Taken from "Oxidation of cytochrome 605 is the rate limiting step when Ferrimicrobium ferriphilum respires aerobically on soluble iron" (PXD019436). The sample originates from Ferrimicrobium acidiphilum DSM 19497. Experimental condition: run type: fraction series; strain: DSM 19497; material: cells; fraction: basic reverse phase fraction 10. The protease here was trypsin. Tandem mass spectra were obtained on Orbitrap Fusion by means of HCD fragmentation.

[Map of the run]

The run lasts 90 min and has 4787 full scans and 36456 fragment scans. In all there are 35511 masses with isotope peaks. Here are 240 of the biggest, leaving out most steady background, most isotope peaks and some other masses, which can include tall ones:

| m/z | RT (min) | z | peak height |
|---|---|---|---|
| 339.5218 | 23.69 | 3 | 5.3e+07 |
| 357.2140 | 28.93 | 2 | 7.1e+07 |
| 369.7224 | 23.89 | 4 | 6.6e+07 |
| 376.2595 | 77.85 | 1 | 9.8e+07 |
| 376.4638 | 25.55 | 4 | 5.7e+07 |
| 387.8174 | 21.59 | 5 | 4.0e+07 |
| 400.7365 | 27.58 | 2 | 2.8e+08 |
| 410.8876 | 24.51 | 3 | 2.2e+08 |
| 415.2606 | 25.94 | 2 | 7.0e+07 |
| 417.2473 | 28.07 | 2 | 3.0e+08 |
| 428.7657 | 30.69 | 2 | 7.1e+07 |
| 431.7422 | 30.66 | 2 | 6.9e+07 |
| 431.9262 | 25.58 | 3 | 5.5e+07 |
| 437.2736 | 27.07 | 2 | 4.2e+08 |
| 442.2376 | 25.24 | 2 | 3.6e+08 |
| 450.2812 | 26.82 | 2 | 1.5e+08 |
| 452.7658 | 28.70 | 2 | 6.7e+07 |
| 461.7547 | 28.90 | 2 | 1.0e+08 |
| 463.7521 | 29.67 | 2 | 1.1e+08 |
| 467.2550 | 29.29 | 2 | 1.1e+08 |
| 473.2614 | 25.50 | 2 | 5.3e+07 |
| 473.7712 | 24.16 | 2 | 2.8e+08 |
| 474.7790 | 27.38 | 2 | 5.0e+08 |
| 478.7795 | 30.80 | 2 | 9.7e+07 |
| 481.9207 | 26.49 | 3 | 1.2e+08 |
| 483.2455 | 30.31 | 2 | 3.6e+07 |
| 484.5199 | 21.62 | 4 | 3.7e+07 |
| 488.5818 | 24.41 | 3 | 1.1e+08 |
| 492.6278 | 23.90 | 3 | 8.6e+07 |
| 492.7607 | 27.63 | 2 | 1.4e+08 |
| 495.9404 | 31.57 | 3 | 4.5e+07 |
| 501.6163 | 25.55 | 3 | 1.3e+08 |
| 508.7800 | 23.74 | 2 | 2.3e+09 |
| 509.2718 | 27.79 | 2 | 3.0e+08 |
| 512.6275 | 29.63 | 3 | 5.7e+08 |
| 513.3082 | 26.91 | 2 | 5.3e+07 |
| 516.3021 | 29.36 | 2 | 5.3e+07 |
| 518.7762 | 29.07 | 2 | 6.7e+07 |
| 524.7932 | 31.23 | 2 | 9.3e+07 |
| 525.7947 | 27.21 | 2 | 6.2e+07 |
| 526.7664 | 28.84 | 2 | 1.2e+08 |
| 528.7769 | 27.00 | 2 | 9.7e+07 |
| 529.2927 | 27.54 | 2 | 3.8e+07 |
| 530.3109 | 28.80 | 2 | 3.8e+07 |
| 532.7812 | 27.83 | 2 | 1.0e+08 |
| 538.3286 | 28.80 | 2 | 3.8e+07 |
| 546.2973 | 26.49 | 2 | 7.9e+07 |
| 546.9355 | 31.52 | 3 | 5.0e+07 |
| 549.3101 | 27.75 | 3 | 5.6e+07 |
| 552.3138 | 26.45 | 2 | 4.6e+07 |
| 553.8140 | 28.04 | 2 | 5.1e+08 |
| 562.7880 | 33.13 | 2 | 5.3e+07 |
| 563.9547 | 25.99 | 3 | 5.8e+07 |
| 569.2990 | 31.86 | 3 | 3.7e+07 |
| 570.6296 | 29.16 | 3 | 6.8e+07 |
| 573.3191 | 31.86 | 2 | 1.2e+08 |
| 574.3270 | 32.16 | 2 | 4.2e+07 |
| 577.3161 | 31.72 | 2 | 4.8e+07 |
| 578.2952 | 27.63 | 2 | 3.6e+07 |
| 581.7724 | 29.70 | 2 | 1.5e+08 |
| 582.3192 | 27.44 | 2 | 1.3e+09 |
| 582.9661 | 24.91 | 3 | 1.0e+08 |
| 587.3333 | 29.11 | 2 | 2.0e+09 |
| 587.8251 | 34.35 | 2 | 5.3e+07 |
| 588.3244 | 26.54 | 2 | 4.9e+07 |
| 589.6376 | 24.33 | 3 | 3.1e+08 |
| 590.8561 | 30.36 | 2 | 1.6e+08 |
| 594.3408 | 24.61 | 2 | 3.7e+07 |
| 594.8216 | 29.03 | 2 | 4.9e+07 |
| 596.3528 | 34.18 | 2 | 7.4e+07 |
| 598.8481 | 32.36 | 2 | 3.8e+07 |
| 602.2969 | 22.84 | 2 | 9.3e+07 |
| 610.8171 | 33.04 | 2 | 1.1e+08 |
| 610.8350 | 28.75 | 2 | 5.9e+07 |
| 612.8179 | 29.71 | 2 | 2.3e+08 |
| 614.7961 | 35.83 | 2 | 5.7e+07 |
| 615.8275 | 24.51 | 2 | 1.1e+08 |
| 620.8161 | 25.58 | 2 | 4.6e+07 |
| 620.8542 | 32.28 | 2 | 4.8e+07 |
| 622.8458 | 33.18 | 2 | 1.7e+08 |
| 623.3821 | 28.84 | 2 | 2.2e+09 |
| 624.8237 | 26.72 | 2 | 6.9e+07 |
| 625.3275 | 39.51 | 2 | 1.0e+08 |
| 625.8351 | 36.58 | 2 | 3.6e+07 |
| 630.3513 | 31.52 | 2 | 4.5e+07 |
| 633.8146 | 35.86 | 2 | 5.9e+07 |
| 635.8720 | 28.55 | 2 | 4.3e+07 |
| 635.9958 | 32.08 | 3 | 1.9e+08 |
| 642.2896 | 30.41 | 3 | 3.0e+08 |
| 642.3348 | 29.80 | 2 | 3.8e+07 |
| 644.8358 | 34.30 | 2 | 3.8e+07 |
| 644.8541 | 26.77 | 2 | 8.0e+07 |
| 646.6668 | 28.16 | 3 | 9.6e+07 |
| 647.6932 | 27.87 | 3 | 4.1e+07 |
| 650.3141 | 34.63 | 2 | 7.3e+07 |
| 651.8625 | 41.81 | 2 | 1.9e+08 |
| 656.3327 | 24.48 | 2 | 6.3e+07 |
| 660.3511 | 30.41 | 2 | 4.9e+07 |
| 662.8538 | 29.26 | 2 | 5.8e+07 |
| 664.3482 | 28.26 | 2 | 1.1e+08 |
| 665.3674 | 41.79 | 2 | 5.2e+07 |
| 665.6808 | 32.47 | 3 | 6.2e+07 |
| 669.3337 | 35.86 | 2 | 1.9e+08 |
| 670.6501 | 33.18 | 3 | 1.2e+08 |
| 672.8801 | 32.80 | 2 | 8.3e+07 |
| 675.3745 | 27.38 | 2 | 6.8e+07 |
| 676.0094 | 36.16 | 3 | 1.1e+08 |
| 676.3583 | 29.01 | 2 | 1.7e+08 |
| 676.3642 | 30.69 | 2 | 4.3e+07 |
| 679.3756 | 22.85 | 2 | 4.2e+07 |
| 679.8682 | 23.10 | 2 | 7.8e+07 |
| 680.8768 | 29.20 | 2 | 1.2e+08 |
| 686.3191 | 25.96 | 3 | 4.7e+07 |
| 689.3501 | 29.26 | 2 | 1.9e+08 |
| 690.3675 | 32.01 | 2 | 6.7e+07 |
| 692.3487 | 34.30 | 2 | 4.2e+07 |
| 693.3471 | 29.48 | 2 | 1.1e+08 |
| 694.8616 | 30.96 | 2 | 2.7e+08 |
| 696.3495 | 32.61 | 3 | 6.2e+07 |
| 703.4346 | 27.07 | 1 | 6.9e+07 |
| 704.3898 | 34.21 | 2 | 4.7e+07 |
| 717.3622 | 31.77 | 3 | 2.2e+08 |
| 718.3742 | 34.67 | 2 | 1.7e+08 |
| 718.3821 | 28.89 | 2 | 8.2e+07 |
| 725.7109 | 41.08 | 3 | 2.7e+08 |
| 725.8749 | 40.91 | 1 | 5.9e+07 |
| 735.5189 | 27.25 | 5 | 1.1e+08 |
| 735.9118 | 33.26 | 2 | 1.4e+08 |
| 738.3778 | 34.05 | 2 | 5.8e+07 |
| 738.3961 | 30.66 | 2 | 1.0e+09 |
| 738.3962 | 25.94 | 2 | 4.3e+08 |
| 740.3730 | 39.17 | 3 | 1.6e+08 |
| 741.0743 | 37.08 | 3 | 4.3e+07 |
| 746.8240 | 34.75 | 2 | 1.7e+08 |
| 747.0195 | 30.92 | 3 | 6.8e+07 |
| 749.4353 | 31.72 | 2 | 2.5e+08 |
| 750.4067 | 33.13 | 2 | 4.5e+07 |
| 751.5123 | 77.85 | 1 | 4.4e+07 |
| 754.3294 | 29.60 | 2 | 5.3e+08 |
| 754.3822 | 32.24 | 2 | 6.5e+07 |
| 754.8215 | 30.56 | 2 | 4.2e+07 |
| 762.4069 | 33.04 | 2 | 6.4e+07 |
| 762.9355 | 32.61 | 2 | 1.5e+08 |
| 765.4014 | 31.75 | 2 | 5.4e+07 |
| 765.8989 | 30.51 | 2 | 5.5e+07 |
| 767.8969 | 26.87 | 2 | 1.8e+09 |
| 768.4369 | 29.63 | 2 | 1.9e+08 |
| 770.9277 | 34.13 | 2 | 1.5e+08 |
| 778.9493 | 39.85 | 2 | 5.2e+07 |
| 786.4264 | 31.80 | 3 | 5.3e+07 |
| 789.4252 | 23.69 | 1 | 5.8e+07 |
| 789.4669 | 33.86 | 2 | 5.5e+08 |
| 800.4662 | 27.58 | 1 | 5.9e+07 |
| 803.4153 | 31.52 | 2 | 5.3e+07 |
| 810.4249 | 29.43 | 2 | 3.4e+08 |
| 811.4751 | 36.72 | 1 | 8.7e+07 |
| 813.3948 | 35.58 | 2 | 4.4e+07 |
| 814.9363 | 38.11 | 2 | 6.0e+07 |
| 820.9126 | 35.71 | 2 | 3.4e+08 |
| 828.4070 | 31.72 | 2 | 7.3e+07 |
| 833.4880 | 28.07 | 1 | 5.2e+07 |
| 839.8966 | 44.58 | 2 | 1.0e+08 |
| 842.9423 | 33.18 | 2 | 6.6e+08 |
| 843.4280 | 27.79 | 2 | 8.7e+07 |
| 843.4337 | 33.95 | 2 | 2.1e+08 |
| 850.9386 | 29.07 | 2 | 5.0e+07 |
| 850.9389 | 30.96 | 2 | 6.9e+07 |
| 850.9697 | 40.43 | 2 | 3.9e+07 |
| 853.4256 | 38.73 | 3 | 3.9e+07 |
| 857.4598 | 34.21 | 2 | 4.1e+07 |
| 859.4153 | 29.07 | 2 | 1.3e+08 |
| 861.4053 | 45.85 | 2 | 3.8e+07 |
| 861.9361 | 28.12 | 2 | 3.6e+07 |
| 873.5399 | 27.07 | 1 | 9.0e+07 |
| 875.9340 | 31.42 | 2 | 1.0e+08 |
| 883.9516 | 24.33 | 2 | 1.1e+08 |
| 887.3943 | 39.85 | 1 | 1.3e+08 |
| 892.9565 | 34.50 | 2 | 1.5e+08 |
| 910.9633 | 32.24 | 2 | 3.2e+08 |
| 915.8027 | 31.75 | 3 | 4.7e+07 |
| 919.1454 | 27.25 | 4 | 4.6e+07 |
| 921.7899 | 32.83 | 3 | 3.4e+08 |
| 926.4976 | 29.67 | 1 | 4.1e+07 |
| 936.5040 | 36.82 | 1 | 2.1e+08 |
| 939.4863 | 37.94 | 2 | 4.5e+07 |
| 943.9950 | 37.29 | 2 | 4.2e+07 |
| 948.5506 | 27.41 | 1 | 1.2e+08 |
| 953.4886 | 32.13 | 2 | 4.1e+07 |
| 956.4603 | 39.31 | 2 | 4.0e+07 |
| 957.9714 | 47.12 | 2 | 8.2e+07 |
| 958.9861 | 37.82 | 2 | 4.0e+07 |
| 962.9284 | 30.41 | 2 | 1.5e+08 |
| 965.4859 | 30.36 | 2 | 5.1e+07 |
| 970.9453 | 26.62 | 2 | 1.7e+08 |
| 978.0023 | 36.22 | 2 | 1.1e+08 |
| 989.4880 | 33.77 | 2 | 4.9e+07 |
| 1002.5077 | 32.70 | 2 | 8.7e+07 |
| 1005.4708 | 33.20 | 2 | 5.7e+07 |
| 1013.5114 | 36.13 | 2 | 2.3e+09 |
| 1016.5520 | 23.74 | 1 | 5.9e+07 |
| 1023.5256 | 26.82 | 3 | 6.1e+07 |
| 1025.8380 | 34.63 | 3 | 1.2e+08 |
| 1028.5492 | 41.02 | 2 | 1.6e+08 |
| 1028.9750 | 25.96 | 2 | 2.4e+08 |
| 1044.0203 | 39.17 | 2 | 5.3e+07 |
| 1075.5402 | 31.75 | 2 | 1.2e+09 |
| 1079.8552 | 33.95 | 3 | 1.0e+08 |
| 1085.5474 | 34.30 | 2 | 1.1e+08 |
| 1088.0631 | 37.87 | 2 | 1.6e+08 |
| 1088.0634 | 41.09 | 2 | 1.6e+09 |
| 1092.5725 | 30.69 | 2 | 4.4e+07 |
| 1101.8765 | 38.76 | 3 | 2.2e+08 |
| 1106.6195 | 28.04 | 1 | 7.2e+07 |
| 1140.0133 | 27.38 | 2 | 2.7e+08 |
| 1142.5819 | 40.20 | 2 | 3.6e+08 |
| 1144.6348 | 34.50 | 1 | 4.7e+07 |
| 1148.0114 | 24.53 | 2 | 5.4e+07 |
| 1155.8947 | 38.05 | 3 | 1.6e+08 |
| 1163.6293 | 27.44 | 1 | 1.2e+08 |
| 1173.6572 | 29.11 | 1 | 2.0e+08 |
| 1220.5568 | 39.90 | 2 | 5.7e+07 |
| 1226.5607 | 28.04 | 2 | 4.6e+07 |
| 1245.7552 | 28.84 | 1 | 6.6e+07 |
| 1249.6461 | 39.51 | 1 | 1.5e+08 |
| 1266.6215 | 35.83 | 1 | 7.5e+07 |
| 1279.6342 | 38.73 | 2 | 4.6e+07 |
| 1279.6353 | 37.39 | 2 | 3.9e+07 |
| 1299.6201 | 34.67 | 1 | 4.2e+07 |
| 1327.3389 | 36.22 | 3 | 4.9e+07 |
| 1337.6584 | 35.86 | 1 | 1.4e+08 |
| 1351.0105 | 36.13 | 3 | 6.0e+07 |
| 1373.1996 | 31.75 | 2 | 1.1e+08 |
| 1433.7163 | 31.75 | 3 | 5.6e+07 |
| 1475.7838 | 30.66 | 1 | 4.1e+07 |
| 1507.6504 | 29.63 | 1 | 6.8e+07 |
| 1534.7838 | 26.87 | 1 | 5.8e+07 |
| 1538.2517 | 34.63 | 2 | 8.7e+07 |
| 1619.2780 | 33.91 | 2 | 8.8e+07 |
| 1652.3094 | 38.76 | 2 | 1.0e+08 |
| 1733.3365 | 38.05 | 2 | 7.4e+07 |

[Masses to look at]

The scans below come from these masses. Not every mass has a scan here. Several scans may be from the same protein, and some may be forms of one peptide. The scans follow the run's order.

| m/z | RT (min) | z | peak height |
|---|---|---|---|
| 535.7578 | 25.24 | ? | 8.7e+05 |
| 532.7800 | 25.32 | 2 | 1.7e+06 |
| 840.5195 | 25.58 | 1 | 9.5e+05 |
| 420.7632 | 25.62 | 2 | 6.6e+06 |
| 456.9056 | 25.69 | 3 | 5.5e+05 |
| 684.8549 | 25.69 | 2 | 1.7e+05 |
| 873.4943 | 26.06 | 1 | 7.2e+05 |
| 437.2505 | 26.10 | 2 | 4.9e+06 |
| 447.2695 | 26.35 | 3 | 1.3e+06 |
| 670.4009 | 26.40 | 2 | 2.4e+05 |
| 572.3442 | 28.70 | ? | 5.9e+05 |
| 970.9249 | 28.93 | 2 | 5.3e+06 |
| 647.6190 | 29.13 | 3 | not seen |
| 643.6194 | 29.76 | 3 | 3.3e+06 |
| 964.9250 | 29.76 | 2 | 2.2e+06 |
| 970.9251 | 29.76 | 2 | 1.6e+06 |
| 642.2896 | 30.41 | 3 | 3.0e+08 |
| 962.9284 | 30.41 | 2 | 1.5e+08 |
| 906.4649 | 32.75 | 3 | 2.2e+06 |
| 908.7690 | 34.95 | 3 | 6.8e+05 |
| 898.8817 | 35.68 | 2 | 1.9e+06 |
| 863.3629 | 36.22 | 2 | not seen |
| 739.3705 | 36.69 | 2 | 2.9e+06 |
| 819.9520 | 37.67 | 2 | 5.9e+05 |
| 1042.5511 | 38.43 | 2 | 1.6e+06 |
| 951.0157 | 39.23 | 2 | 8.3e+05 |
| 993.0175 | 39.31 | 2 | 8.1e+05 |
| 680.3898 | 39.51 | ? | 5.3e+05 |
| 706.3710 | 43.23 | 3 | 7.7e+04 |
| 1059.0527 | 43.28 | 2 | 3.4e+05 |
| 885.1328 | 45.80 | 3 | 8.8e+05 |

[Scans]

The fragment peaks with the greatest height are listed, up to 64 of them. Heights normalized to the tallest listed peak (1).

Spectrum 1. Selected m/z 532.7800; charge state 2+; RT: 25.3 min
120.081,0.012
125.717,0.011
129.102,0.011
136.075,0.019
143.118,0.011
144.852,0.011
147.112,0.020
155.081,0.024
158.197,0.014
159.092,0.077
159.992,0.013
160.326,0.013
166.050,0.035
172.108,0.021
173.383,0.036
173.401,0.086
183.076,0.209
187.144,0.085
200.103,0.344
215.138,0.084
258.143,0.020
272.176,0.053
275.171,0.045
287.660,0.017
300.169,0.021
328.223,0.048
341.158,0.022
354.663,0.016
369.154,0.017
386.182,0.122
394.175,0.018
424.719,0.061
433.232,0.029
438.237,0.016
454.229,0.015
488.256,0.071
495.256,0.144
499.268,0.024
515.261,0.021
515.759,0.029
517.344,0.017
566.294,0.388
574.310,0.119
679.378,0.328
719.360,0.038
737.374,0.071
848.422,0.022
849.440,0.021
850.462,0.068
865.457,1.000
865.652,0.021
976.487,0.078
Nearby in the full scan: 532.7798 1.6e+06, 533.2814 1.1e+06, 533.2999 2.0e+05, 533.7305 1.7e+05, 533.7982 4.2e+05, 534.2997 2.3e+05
Putative IDs:
1) AQWIAGYQK (confidence 99%)
Fragment assignments: 147.112: y1, 275.171: y2, 438.237: y3, 495.256: y4, 566.294: y5, 679.378: y6, 865.457: y7, 433.232: y7++, 200.103: b2, 386.182: b3, 499.268: b4, 129.102: y1-H2O, 258.143: y2-NH3, 424.719: y7-NH3++, 976.487: y8-NH3, 183.076: b2-NH3, 369.154: b3-NH3, 172.108: a2, 272.176: int WI-CO, 300.169: int WI, 136.075: immonium Y, 159.092: immonium W

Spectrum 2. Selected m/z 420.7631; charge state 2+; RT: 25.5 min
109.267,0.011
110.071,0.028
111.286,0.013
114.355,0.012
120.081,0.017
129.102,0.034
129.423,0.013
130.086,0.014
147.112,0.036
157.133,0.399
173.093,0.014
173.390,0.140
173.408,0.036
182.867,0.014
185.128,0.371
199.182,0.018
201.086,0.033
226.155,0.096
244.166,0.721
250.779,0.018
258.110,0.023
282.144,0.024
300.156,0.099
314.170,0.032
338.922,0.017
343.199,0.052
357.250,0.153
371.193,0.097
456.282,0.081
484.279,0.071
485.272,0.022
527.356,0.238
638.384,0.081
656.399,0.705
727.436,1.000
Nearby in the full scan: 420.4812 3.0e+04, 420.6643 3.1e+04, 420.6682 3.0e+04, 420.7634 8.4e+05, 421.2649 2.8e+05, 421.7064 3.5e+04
Putative IDs:
1) IAEGILPK (confidence 99%)
Fragment assignments: 147.112: y1, 244.166: y2, 357.250: y3, 527.356: y5, 656.399: y6, 727.436: y7, 185.128: b2, 314.170: b3, 371.193: b4, 484.279: b5, 129.102: y1-H2O, 130.086: y1-NH3, 226.155: y2-H2O, 638.384: y6-H2O, 157.133: a2, 343.199: a4, 456.282: a5, 173.093: int AE-CO, 201.086: int AE, 258.110: int AEG, 282.144: int EGI-H2O, 300.156: int EGI

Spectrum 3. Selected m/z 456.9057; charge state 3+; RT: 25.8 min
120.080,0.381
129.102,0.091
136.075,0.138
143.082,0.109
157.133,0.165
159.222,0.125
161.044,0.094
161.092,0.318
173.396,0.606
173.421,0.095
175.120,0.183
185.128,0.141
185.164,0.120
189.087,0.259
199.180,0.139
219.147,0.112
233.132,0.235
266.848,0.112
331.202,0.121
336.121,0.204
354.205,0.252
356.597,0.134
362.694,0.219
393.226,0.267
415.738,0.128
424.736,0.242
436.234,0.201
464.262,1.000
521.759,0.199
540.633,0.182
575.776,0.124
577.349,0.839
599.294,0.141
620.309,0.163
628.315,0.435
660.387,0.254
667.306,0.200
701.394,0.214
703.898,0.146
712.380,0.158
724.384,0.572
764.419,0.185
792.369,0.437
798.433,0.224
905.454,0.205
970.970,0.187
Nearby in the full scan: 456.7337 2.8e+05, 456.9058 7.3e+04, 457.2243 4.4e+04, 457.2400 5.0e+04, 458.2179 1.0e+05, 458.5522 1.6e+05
Putative IDs:
1) IAAAHLGDATSWR (confidence 99%)
Fragment assignments: 175.120: y1, 620.309: y5, 792.369: y7, 905.454: y8, 521.759: y9++, 628.315: y12++, 185.128: b2, 464.262: b5, 577.349: b6, 157.133: a2, 393.226: int AAHL

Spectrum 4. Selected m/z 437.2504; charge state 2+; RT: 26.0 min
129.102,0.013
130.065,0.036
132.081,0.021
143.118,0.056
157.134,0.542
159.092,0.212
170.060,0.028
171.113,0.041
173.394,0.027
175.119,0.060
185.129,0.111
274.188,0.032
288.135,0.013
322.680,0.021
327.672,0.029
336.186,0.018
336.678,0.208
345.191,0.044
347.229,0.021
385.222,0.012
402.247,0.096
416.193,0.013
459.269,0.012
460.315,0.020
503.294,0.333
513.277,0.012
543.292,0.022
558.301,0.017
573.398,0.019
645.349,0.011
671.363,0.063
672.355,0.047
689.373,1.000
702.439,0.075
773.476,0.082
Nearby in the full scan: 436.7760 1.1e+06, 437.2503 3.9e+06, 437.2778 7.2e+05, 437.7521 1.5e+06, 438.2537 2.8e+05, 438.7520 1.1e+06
Putative IDs:
1) AIWTQVR (confidence 99%)
Fragment assignments: 175.119: y1, 274.188: y2, 402.247: y3, 503.294: y4, 689.373: y5, 345.191: y5++, 185.129: b2, 385.222: y3-NH3, 671.363: y5-H2O, 336.186: y5-H2O++, 336.678: y5-NH3++, 157.134: a2, 288.135: int WT, 416.193: int WTQ, 159.092: immonium W
Probably co-isolated: VAEILTVK, charge 2, m/z 436.78; its peaks: 171.113: b2, 347.229: y3, 460.315: y4, 573.398: y5, 702.439: y6, 773.476: y7

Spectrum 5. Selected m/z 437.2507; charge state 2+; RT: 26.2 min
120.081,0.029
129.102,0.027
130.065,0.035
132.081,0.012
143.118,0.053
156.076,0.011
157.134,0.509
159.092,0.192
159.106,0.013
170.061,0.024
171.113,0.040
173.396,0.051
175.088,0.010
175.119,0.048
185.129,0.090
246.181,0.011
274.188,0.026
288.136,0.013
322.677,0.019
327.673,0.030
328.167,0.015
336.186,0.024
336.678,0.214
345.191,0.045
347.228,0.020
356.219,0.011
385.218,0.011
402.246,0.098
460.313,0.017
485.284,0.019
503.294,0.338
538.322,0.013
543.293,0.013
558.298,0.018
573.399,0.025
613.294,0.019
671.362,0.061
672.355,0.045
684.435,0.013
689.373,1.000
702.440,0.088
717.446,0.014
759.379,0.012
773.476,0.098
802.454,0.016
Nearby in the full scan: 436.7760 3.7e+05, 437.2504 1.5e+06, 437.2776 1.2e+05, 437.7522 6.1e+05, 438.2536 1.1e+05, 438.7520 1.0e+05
The same precursor as scan 4 and at about the same time. The peaks in common include scan 4's b2, y1, y2, y3, y4, y5 and y5++.
Putative IDs:
1) AIWTQVR (confidence 99%)
Fragment assignments: 175.119: y1, 274.188: y2, 402.246: y3, 503.294: y4, 689.373: y5, 345.191: y5++, 802.454: y6, 185.129: b2, 385.218: y3-NH3, 485.284: y4-H2O, 671.362: y5-H2O, 336.186: y5-H2O++, 336.678: y5-NH3++, 157.134: a2, 288.136: int WT, 159.092: immonium W
Probably co-isolated: VAEILTVK, charge 2, m/z 436.78; its peaks: 171.113: b2, 246.181: y2, 347.228: y3, 460.313: y4, 573.399: y5, 702.440: y6, 773.476: y7

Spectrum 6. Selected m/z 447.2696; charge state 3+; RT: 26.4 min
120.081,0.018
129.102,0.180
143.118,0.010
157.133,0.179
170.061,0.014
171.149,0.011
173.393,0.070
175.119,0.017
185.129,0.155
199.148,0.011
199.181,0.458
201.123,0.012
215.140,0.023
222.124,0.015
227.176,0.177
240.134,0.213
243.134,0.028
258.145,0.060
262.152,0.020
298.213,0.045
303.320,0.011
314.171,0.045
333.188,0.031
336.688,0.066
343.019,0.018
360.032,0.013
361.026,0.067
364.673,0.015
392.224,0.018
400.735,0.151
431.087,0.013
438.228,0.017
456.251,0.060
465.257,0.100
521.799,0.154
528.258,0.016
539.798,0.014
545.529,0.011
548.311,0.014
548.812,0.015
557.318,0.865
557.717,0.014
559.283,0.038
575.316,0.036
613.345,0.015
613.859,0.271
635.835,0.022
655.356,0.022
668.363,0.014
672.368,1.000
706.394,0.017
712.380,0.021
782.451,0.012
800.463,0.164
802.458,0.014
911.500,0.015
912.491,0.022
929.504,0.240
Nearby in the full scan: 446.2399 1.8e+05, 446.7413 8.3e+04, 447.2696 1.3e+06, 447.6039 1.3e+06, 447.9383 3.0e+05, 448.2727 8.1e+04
Putative IDs:
1) ILAIEKPELASR (confidence 99%)
Fragment assignments: 175.119: y1, 262.152: y2, 333.188: y3, 575.316: y5, 672.368: y6, 336.688: y6++, 800.463: y7, 400.735: y7++, 929.504: y8, 465.257: y8++, 521.799: y9++, 557.318: y10++, 613.859: y11++, 227.176: b2, 298.213: b3, 782.451: y7-H2O, 392.224: y7-NH3++, 911.500: y8-H2O, 456.251: y8-H2O++, 548.311: y10-H2O++, 199.181: a2, 157.133: int LA-CO, 185.129: int LA, 215.140: int IE-CO, 240.134: int EK-H2O, 243.134: int IE, 258.145: int EK, 314.171: int AIE, 548.812: y10-H2O++ isotope

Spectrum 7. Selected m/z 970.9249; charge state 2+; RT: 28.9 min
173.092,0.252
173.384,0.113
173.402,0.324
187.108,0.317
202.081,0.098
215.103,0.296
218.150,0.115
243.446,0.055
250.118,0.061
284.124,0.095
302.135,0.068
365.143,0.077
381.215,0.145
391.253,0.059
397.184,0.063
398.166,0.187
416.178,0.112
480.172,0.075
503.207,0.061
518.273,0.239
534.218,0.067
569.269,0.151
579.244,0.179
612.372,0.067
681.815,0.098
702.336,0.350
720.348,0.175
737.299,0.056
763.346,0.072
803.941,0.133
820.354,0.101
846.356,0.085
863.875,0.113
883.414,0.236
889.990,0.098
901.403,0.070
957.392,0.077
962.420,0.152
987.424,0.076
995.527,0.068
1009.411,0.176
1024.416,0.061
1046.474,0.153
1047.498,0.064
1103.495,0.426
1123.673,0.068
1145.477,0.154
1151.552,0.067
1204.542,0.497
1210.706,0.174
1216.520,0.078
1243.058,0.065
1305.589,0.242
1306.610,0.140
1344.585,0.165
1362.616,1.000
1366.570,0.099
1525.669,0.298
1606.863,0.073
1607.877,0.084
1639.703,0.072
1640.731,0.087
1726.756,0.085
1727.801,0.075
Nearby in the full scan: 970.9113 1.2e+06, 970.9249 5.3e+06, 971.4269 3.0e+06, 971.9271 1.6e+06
Putative IDs:
1) DVSNYGTTGYYW[+15.9949]HYAK (confidence 90%)
Fragment assignments: 218.150: y2, 381.215: y3, 518.273: y4, 720.348: y5, 883.414: y6, 1046.474: y7, 1103.495: y8, 1204.542: y9, 1305.589: y10, 1362.616: y11, 681.815: y11++, 1525.669: y12, 763.346: y12++, 1639.703: y13, 820.354: y13++, 1726.756: y14, 863.875: y14++, 215.103: b2, 302.135: b3, 416.178: b4, 579.244: b5, 1344.585: y11-H2O, 284.124: b3-H2O, 398.166: b4-H2O, 187.108: a2, 962.420: parent-NH3++, 202.081: int SN, 365.143: int SNY, 503.207: int YW[+15.9949]H

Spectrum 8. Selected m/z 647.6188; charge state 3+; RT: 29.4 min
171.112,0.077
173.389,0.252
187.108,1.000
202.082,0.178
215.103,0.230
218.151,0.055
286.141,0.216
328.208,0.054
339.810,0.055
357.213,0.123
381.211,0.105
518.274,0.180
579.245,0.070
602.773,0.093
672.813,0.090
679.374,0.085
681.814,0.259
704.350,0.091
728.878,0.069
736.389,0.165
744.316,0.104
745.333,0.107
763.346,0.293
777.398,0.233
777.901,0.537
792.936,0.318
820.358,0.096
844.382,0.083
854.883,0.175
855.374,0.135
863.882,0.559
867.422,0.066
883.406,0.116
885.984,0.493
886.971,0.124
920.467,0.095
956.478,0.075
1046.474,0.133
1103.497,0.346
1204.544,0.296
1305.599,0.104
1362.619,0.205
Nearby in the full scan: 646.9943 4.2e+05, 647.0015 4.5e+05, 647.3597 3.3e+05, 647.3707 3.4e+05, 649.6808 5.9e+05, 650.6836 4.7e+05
Putative IDs:
1) DVSNYGTTGYYW[+15.9949]HYAK (confidence 40%)
2) something else (confidence 60%)
Fragment assignments: 218.151: y2, 381.211: y3, 518.274: y4, 883.406: y6, 1046.474: y7, 1103.497: y8, 1204.544: y9, 602.773: y9++, 1305.599: y10, 1362.619: y11, 681.814: y11++, 763.346: y12++, 820.358: y13++, 863.882: y14++, 215.103: b2, 579.245: b5, 672.813: y11-H2O++, 854.883: y14-H2O++, 855.374: y14-NH3++, 187.108: a2, 202.082: int SN

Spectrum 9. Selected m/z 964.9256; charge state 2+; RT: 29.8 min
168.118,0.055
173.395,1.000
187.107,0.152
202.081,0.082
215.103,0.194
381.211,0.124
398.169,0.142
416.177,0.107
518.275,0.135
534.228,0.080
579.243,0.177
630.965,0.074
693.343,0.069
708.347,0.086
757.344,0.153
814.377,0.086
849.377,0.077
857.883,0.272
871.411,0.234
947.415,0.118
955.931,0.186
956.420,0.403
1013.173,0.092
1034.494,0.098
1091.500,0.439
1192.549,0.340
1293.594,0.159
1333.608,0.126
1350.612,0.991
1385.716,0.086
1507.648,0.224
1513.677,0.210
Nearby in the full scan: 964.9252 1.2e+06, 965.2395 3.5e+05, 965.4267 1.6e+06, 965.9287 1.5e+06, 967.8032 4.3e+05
Compared with scan 7, this peptide measures about 12.00 Da lighter. Recurring here: scan 7's b2, b4, b5, y3 and y4. Shifted by that mass: that scan's y5 to 708.347, y6 to 871.411, y8 to 1091.500, y9 to 1192.549, y10 to 1293.594.
Putative IDs:
1) DVSNYGTTGYYW[+3.9949]HYAK (confidence 90%)
Fragment assignments: 381.211: y3, 518.275: y4, 708.347: y5, 871.411: y6, 1091.500: y8, 1192.549: y9, 1293.594: y10, 1350.612: y11, 1513.677: y12, 757.344: y12++, 814.377: y13++, 857.883: y14++, 215.103: b2, 416.177: b4, 579.243: b5, 1333.608: y11-NH3, 849.377: y14-NH3++, 398.169: b4-H2O, 187.107: a2, 955.931: parent-H2O++, 956.420: parent-NH3++, 202.081: int SN

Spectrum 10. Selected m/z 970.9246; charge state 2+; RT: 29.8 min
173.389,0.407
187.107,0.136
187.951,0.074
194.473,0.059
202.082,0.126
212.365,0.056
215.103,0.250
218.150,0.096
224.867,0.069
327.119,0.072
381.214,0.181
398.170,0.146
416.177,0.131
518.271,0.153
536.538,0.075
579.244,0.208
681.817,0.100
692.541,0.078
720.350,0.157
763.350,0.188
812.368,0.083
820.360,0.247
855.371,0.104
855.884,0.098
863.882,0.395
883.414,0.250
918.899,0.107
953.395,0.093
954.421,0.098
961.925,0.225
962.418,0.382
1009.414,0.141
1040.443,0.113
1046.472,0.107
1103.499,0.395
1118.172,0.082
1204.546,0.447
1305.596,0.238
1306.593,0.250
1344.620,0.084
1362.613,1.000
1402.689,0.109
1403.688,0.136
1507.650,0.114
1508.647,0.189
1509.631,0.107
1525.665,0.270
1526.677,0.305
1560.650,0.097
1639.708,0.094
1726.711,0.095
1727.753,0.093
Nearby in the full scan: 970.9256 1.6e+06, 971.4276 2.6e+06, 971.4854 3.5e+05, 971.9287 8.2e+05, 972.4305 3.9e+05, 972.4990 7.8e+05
Same precursor as scan 7. Recurring here: scan 7's y10, y11, y11++, y12, y12++, y13, y13++ and y14++.
Putative IDs:
1) DVSNYGTTGYYW[+15.9949]HYAK (confidence 90%)
Fragment assignments: 218.150: y2, 381.214: y3, 518.271: y4, 720.350: y5, 883.414: y6, 1046.472: y7, 1103.499: y8, 1204.546: y9, 1305.596: y10, 1362.613: y11, 681.817: y11++, 1525.665: y12, 763.350: y12++, 1639.708: y13, 820.360: y13++, 863.882: y14++, 215.103: b2, 416.177: b4, 579.244: b5, 1560.650: b13, 1344.620: y11-H2O, 1507.650: y12-H2O, 1508.647: y12-NH3, 855.371: y14-NH3++, 398.170: b4-H2O, 1040.443: b10-H2O, 187.107: a2, 961.925: parent-H2O++, 962.418: parent-NH3++, 202.082: int SN, 1306.593: y10 isotope, 1526.677: y12 isotope

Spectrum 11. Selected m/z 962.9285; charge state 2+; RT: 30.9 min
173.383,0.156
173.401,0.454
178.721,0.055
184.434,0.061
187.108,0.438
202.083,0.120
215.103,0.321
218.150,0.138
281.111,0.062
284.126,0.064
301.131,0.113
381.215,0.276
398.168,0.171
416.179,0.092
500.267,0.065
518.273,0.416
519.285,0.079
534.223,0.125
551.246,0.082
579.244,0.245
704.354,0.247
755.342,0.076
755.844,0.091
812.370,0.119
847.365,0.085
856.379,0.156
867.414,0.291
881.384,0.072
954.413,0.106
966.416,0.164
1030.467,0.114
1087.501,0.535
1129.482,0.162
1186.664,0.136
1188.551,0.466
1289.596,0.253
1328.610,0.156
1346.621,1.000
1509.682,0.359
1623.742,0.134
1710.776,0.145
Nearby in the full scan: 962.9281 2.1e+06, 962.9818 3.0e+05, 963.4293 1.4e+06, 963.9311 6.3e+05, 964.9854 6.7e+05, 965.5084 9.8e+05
Relative to scan 9, the neutral mass is about 3.99 Da lighter. Recurring here: scan 9's b2, b4, b5, y3 and y4. Moved by the same mass: that scan's y5 to 704.354, y6 to 867.414, y8 to 1087.501, y9 to 1188.551, y10 to 1289.596.
Putative IDs:
1) DVSNYGTTGYYWHYAK (confidence 99%)
Fragment assignments: 218.150: y2, 381.215: y3, 518.273: y4, 704.354: y5, 867.414: y6, 1030.467: y7, 1087.501: y8, 1188.551: y9, 1289.596: y10, 1346.621: y11, 1509.682: y12, 755.342: y12++, 1623.742: y13, 812.370: y13++, 1710.776: y14, 215.103: b2, 416.179: b4, 579.244: b5, 1328.610: y11-H2O, 847.365: y14-NH3++, 284.126: b3-H2O, 398.168: b4-H2O, 187.108: a2, 551.246: a5, 954.413: parent-NH3++, 202.083: int SN, 301.131: int HY, 755.844: y12++ isotope

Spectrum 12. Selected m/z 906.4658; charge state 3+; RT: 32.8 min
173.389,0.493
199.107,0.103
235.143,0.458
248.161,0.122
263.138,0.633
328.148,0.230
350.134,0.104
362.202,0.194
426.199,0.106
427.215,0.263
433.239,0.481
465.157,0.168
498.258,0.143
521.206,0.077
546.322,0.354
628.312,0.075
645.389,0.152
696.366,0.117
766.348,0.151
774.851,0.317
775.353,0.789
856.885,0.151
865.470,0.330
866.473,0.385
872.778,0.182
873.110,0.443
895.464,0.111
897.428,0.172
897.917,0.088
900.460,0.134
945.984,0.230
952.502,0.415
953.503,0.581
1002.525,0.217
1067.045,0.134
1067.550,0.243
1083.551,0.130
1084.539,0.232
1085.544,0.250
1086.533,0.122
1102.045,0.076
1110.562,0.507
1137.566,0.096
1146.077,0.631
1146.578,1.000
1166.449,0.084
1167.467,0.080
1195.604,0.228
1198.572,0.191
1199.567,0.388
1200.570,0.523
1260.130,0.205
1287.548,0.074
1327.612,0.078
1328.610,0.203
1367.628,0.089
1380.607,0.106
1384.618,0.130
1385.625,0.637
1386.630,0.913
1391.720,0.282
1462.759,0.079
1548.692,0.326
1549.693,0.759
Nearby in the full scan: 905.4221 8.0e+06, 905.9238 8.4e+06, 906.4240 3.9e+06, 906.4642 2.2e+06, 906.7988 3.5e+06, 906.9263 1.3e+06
Putative IDs:
1) TPEVASELTAANAAPTKAQ[+0.9840]WIAGYQK (confidence 45%)
2) TPEVASELTAANAAPTKAQWIAGYQ[+0.9840]K (confidence 40%)
3) something else (confidence 15%)
The fragments leave the site open.
Fragment assignments, taking the likeliest candidate: 1391.720: y12, 696.366: y12++, 1462.759: y13, 895.464: y17++, 945.984: y18++, 1002.525: y19++, 1067.045: y20++, 1110.562: y21++, 1146.077: y22++, 1195.604: y23++, 1260.130: y24++, 872.778: y25+++, 199.107: b2, 328.148: b3, 427.215: b4, 498.258: b5, 1102.045: y21-NH3++, 1137.566: y22-NH3++, 1067.550: b21-H2O++, 900.460: parent-H2O+++, 873.110: y25+++ isotope, 1146.578: y22++ isotope

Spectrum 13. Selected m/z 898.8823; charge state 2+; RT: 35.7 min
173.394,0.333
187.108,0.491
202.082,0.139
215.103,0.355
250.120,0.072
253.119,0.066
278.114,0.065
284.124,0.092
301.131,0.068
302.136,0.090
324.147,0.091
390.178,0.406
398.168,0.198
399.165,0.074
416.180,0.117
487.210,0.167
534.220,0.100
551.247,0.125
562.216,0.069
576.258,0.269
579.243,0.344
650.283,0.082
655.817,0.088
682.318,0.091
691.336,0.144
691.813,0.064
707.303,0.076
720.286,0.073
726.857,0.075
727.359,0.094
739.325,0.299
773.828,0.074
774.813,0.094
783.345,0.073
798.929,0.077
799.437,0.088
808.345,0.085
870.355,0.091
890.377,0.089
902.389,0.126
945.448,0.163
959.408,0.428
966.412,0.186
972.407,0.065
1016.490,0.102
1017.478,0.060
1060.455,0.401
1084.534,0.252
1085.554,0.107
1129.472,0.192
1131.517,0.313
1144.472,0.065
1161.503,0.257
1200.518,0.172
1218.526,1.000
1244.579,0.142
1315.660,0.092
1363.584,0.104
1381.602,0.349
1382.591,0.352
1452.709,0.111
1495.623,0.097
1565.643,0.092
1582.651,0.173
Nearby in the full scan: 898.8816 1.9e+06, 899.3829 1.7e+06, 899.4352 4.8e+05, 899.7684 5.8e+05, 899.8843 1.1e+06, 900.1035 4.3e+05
Relative to scan 11, this peptide measures about 128.09 Da lighter. The peaks in common include scan 11's b2, b4 and b5. Moved by the same mass: scan 11's y3 to 253.119 (y2 here), y4 to 390.178 (y3 here), y5 to 576.258 (y4 here), y6 to 739.325 (y5 here), y7 to 902.389 (y6 here).
Putative IDs:
1) DVSNYGTTGYYWHYA (confidence 99%)
Fragment assignments: 253.119: y2, 390.178: y3, 576.258: y4, 739.325: y5, 902.389: y6, 959.408: y7, 1060.455: y8, 1161.503: y9, 1218.526: y10, 1495.623: y12, 1582.651: y13, 215.103: b2, 302.136: b3, 416.180: b4, 579.243: b5, 1200.518: y10-H2O, 1363.584: y11-H2O, 1565.643: y13-NH3, 284.124: b3-H2O, 398.168: b4-H2O, 562.216: b5-NH3, 720.286: b7-NH3, 187.108: a2, 551.247: a5, 890.377: parent-NH3++, 202.082: int SN, 250.120: int NY-CO, 278.114: int NY, 301.131: int HY, 324.147: int WH, 487.210: int YWH

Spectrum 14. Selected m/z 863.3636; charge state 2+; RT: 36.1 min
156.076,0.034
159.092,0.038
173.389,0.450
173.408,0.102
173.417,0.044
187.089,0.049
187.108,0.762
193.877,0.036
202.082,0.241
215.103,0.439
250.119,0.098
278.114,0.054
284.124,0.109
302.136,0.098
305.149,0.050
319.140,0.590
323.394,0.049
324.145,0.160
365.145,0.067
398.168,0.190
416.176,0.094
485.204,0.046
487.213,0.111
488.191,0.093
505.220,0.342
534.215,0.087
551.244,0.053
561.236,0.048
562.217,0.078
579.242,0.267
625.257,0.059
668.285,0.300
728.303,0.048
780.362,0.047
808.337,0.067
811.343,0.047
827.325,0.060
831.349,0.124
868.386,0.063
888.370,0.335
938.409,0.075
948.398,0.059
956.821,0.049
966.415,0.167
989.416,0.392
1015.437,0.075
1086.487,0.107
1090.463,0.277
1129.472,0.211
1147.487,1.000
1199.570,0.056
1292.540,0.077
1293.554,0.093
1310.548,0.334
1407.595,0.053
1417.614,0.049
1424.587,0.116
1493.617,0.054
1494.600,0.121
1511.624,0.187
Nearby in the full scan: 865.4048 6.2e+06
Relative to scan 13, this peptide measures about 71.04 Da lighter. The peaks in common include that scan's b2, b3, b4 and b5. Moved by the same mass: that scan's y3 to 319.140 (y2 here), y4 to 505.220 (y3 here), y5 to 668.285 (y4 here), y6 to 831.349 (y5 here), y7 to 888.370 (y6 here).
Putative IDs:
1) DVSNYGTTGYYWHY (confidence 99%)
Fragment assignments: 319.140: y2, 505.220: y3, 668.285: y4, 831.349: y5, 888.370: y6, 989.416: y7, 1090.463: y8, 1147.487: y9, 1310.548: y10, 1424.587: y11, 1511.624: y12, 215.103: b2, 302.136: b3, 416.176: b4, 579.242: b5, 1407.595: b12, 487.213: y3-H2O, 1129.472: y9-H2O, 1292.540: y10-H2O, 1493.617: y12-H2O, 1494.600: y12-NH3, 284.124: b3-H2O, 398.168: b4-H2O, 561.236: b5-H2O, 562.217: b5-NH3, 187.108: a2, 551.244: a5, 202.082: int SN, 250.119: int NY-CO, 278.114: int NY, 324.145: int WH, 365.145: int SNY, 485.204: int TGYY, 159.092: immonium W, 1293.554: y10-H2O isotope

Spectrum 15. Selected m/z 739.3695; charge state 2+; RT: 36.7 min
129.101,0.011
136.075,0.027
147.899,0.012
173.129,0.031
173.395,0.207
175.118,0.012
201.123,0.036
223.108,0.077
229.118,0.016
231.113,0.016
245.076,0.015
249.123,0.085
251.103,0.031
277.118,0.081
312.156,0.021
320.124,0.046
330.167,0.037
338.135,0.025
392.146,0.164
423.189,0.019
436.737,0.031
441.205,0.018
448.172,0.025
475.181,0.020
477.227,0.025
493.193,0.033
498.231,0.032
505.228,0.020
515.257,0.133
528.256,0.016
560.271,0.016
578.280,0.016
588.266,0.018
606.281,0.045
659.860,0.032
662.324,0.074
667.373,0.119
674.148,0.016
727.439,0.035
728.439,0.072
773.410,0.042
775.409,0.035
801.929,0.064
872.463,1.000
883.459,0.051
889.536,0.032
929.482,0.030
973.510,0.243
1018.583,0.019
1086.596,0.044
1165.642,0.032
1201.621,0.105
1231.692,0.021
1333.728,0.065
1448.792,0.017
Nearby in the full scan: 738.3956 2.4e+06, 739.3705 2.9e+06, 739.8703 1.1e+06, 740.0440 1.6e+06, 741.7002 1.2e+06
Putative IDs:
1) FEDLTPLFPNER (confidence 99%)
Fragment assignments: 175.118: y1, 515.257: y4, 662.324: y5, 775.409: y6, 872.463: y7, 436.737: y7++, 973.510: y8, 1086.596: y9, 1201.621: y10, 277.118: b2, 392.146: b3, 505.228: b4, 606.281: b5, 498.231: y4-NH3, 588.266: b5-H2O, 249.123: a2, 578.280: a5, 201.123: int DL-CO, 229.118: int DL, 245.076: int ED, 312.156: int DLT-H2O, 330.167: int DLT

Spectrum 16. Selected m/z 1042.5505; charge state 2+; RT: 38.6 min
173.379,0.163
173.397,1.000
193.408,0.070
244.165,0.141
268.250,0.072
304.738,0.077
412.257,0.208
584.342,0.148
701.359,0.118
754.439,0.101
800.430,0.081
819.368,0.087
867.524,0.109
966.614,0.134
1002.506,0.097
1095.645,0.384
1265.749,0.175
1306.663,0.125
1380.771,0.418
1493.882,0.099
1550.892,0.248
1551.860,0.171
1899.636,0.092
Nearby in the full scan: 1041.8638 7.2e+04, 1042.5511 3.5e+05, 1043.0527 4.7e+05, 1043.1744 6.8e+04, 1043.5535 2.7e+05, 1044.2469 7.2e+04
Putative IDs:
1) AEVSM[+15.9949]GLDGIEVLAVTAPAPK (confidence 99%)
Fragment assignments: 244.165: y2, 412.257: y4, 584.342: y6, 754.439: y8, 867.524: y9, 966.614: y10, 1095.645: y11, 1265.749: y13, 1380.771: y14, 1493.882: y15, 1550.892: y16, 819.368: b8

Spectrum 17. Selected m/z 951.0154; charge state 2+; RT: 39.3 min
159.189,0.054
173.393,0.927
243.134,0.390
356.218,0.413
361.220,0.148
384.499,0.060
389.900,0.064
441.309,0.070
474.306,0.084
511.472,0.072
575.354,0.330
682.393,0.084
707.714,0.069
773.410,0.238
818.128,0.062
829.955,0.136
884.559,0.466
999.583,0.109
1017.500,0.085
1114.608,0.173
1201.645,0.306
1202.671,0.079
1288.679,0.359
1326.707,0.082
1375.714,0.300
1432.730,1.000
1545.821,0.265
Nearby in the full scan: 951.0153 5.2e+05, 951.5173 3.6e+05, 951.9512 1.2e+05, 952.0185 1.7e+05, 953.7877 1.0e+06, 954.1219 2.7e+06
Putative IDs:
1) IEIIGSSSDDPLVTISVR (confidence 99%)
Fragment assignments: 361.220: y3, 474.306: y4, 575.354: y5, 884.559: y8, 999.583: y9, 1114.608: y10, 1201.645: y11, 1288.679: y12, 1375.714: y13, 1432.730: y14, 1545.821: y15, 773.410: y15++, 829.955: y16++, 243.134: b2, 356.218: b3

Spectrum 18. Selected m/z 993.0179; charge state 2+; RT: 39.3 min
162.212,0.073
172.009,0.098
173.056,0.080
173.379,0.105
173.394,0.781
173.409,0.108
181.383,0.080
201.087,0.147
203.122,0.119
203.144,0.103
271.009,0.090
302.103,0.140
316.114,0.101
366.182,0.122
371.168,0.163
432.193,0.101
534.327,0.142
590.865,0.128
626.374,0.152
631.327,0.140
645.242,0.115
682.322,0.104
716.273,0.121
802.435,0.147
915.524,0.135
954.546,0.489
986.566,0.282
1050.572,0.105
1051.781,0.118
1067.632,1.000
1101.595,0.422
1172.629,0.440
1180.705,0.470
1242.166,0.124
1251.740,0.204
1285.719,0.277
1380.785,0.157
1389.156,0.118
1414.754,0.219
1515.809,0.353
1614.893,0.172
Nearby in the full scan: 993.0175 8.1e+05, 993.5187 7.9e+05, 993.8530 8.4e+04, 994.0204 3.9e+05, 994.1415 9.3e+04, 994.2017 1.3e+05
Putative IDs:
1) NQQVTELAN[+0.9840]ALTEVLNAR (confidence 99%)
Fragment assignments: 802.435: y7, 915.524: y8, 986.566: y9, 1101.595: y10, 1172.629: y11, 1285.719: y12, 1414.754: y13, 1515.809: y14, 1614.893: y15, 371.168: b3, 682.322: b6-H2O

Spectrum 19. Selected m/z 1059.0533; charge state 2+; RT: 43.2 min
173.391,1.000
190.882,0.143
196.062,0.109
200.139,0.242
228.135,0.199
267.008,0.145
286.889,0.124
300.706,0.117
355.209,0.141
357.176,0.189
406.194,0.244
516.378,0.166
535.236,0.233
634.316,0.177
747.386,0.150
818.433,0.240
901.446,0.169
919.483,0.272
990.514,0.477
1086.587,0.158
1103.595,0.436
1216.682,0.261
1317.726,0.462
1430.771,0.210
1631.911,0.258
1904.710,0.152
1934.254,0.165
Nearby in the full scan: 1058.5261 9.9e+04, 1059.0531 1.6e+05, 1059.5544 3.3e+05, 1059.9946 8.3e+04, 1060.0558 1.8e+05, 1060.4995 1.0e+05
Putative IDs:
1) NIEEGGSLTILATALVEN[+0.9840]GSK (confidence 90%)
Fragment assignments: 406.194: y4, 535.236: y5, 634.316: y6, 747.386: y7, 818.433: y8, 919.483: y9, 990.514: y10, 1103.595: y11, 1216.682: y12, 1317.726: y13, 1631.911: y17, 228.135: b2, 357.176: b3, 1086.587: y11-NH3, 200.139: a2

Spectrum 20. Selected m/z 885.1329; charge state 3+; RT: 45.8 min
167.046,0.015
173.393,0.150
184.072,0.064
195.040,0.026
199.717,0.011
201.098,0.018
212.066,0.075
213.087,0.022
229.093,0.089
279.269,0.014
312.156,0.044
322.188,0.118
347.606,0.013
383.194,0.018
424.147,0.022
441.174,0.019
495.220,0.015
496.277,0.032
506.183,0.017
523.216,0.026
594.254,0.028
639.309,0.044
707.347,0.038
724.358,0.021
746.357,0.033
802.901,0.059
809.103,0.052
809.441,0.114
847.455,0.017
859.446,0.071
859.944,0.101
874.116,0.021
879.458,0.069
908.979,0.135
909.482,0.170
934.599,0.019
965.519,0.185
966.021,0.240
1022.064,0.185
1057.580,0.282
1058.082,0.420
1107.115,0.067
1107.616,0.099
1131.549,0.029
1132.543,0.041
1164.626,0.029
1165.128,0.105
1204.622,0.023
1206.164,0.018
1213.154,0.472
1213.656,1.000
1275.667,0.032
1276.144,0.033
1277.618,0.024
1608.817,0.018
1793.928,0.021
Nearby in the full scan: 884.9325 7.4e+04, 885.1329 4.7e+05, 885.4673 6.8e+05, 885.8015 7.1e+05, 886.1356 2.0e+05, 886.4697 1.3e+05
Putative IDs:
1) NNPDVALIVLLVDERPEEVTDFR (confidence 99%)
Fragment assignments: 322.188: y2, 1277.618: y10, 639.309: y10++, 746.357: y12++, 802.901: y13++, 859.446: y14++, 908.979: y15++, 965.519: y16++, 1022.064: y17++, 1057.580: y18++, 1107.115: y19++, 1164.626: y20++, 1213.154: y21++, 809.103: y21+++, 229.093: b2, 441.174: b4, 724.358: b7, 1131.549: y9-NH3, 212.066: b2-NH3, 424.147: b4-NH3, 523.216: b5-NH3, 594.254: b6-NH3, 201.098: a2, 879.458: parent-NH3+++, 213.087: int PD, 312.156: int PDV, 383.194: int PDVA, 496.277: int PDVAL, 809.441: y21+++ isotope, 859.944: y14++ isotope, 909.482: y15++ isotope, 966.021: y16++ isotope, 1058.082: y18++ isotope, 1107.616: y19++ isotope, 1132.543: y9-NH3 isotope, 1213.656: y21++ isotope

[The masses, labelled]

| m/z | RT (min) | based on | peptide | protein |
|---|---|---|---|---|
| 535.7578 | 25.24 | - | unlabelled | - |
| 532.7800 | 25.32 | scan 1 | AQWIAGYQK | hbpA |
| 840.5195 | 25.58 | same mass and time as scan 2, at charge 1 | IAEGILPK | Uncharacterized protein (A0A0D8FYU5) |
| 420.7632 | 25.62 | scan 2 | IAEGILPK | Uncharacterized protein (A0A0D8FYU5) |
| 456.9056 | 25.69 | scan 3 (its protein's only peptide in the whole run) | IAAAHLGDATSWR | LysM domain protein (A0A0D8FQV6) (rests on one peptide) |
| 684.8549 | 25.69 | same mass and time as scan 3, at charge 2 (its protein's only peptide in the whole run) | IAAAHLGDATSWR | LysM domain protein (A0A0D8FQV6) (rests on one peptide) |
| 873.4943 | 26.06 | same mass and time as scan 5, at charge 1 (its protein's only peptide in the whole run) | AIWTQVR | Ycf48-like protein (A0A0D8FQT2) (rests on one peptide) |
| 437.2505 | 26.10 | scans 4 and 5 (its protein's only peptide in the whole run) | AIWTQVR | Ycf48-like protein (A0A0D8FQT2) (rests on one peptide) |
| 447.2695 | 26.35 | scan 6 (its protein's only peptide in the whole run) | ILAIEKPELASR | purE (rests on one peptide) |
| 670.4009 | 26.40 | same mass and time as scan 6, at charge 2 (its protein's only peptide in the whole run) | ILAIEKPELASR | purE (rests on one peptide) |
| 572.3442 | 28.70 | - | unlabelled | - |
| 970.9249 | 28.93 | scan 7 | DVSNYGTTGYYW[+15.9949]HYAK | hbpA |
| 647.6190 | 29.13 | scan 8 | DVSNYGTTGYYW[+15.9949]HYAK (only a guess) | hbpA, if the peptide is right |
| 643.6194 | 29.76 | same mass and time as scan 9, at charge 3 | DVSNYGTTGYYW[+3.9949]HYAK | hbpA |
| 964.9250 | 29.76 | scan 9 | DVSNYGTTGYYW[+3.9949]HYAK | hbpA |
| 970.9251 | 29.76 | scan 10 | DVSNYGTTGYYW[+15.9949]HYAK | hbpA |
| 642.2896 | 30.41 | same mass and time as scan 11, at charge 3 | DVSNYGTTGYYWHYAK | hbpA |
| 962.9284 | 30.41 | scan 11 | DVSNYGTTGYYWHYAK | hbpA |
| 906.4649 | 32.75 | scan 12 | TPEVASELTAANAAPTKAQ[+0.9840]WIAGYQK (site uncertain) | hbpA |
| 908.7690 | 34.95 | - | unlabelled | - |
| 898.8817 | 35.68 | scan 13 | DVSNYGTTGYYWHYA | hbpA |
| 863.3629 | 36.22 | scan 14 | DVSNYGTTGYYWHY | hbpA |
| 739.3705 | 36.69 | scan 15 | FEDLTPLFPNER | rho |
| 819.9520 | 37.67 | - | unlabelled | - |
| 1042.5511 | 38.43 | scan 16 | AEVSM[+15.9949]GLDGIEVLAVTAPAPK | Uncharacterized protein (A0A0D8FYU5) |
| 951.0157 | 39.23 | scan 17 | IEIIGSSSDDPLVTISVR | Uncharacterized protein (A0A0D8FYU5) |
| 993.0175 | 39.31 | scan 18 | NQQVTELAN[+0.9840]ALTEVLNAR | Uncharacterized protein (A0A0D8FYU5) |
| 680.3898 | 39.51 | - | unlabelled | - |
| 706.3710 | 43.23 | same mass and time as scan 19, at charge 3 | NIEEGGSLTILATALVEN[+0.9840]GSK | rho |
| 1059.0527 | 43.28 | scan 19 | NIEEGGSLTILATALVEN[+0.9840]GSK | rho |
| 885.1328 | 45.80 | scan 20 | NNPDVALIVLLVDERPEEVTDFR | rho |

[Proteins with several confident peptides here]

- Scans 1, 7, 9, 10, 11, 12, 13 and 14: 5 peptides of Heme-binding protein A (hbpA, A0A0D8FTQ9). These scans cover residues 423-464 of its 525 residues. Scan 8 may belong here too.
- Scans 2, 16, 17 and 18: 4 peptides of Uncharacterized protein (FEAC_02540, A0A0D8FYU5). These scans cover residues 49-69, 76-93, 231-238 and 276-293 of its 439 residues.
- Scans 15, 19 and 20: 3 peptides of Transcription termination factor Rho (rho, A0A0D8FWA6). These scans cover residues 304-315, 368-390 and 476-496 of its 596 residues.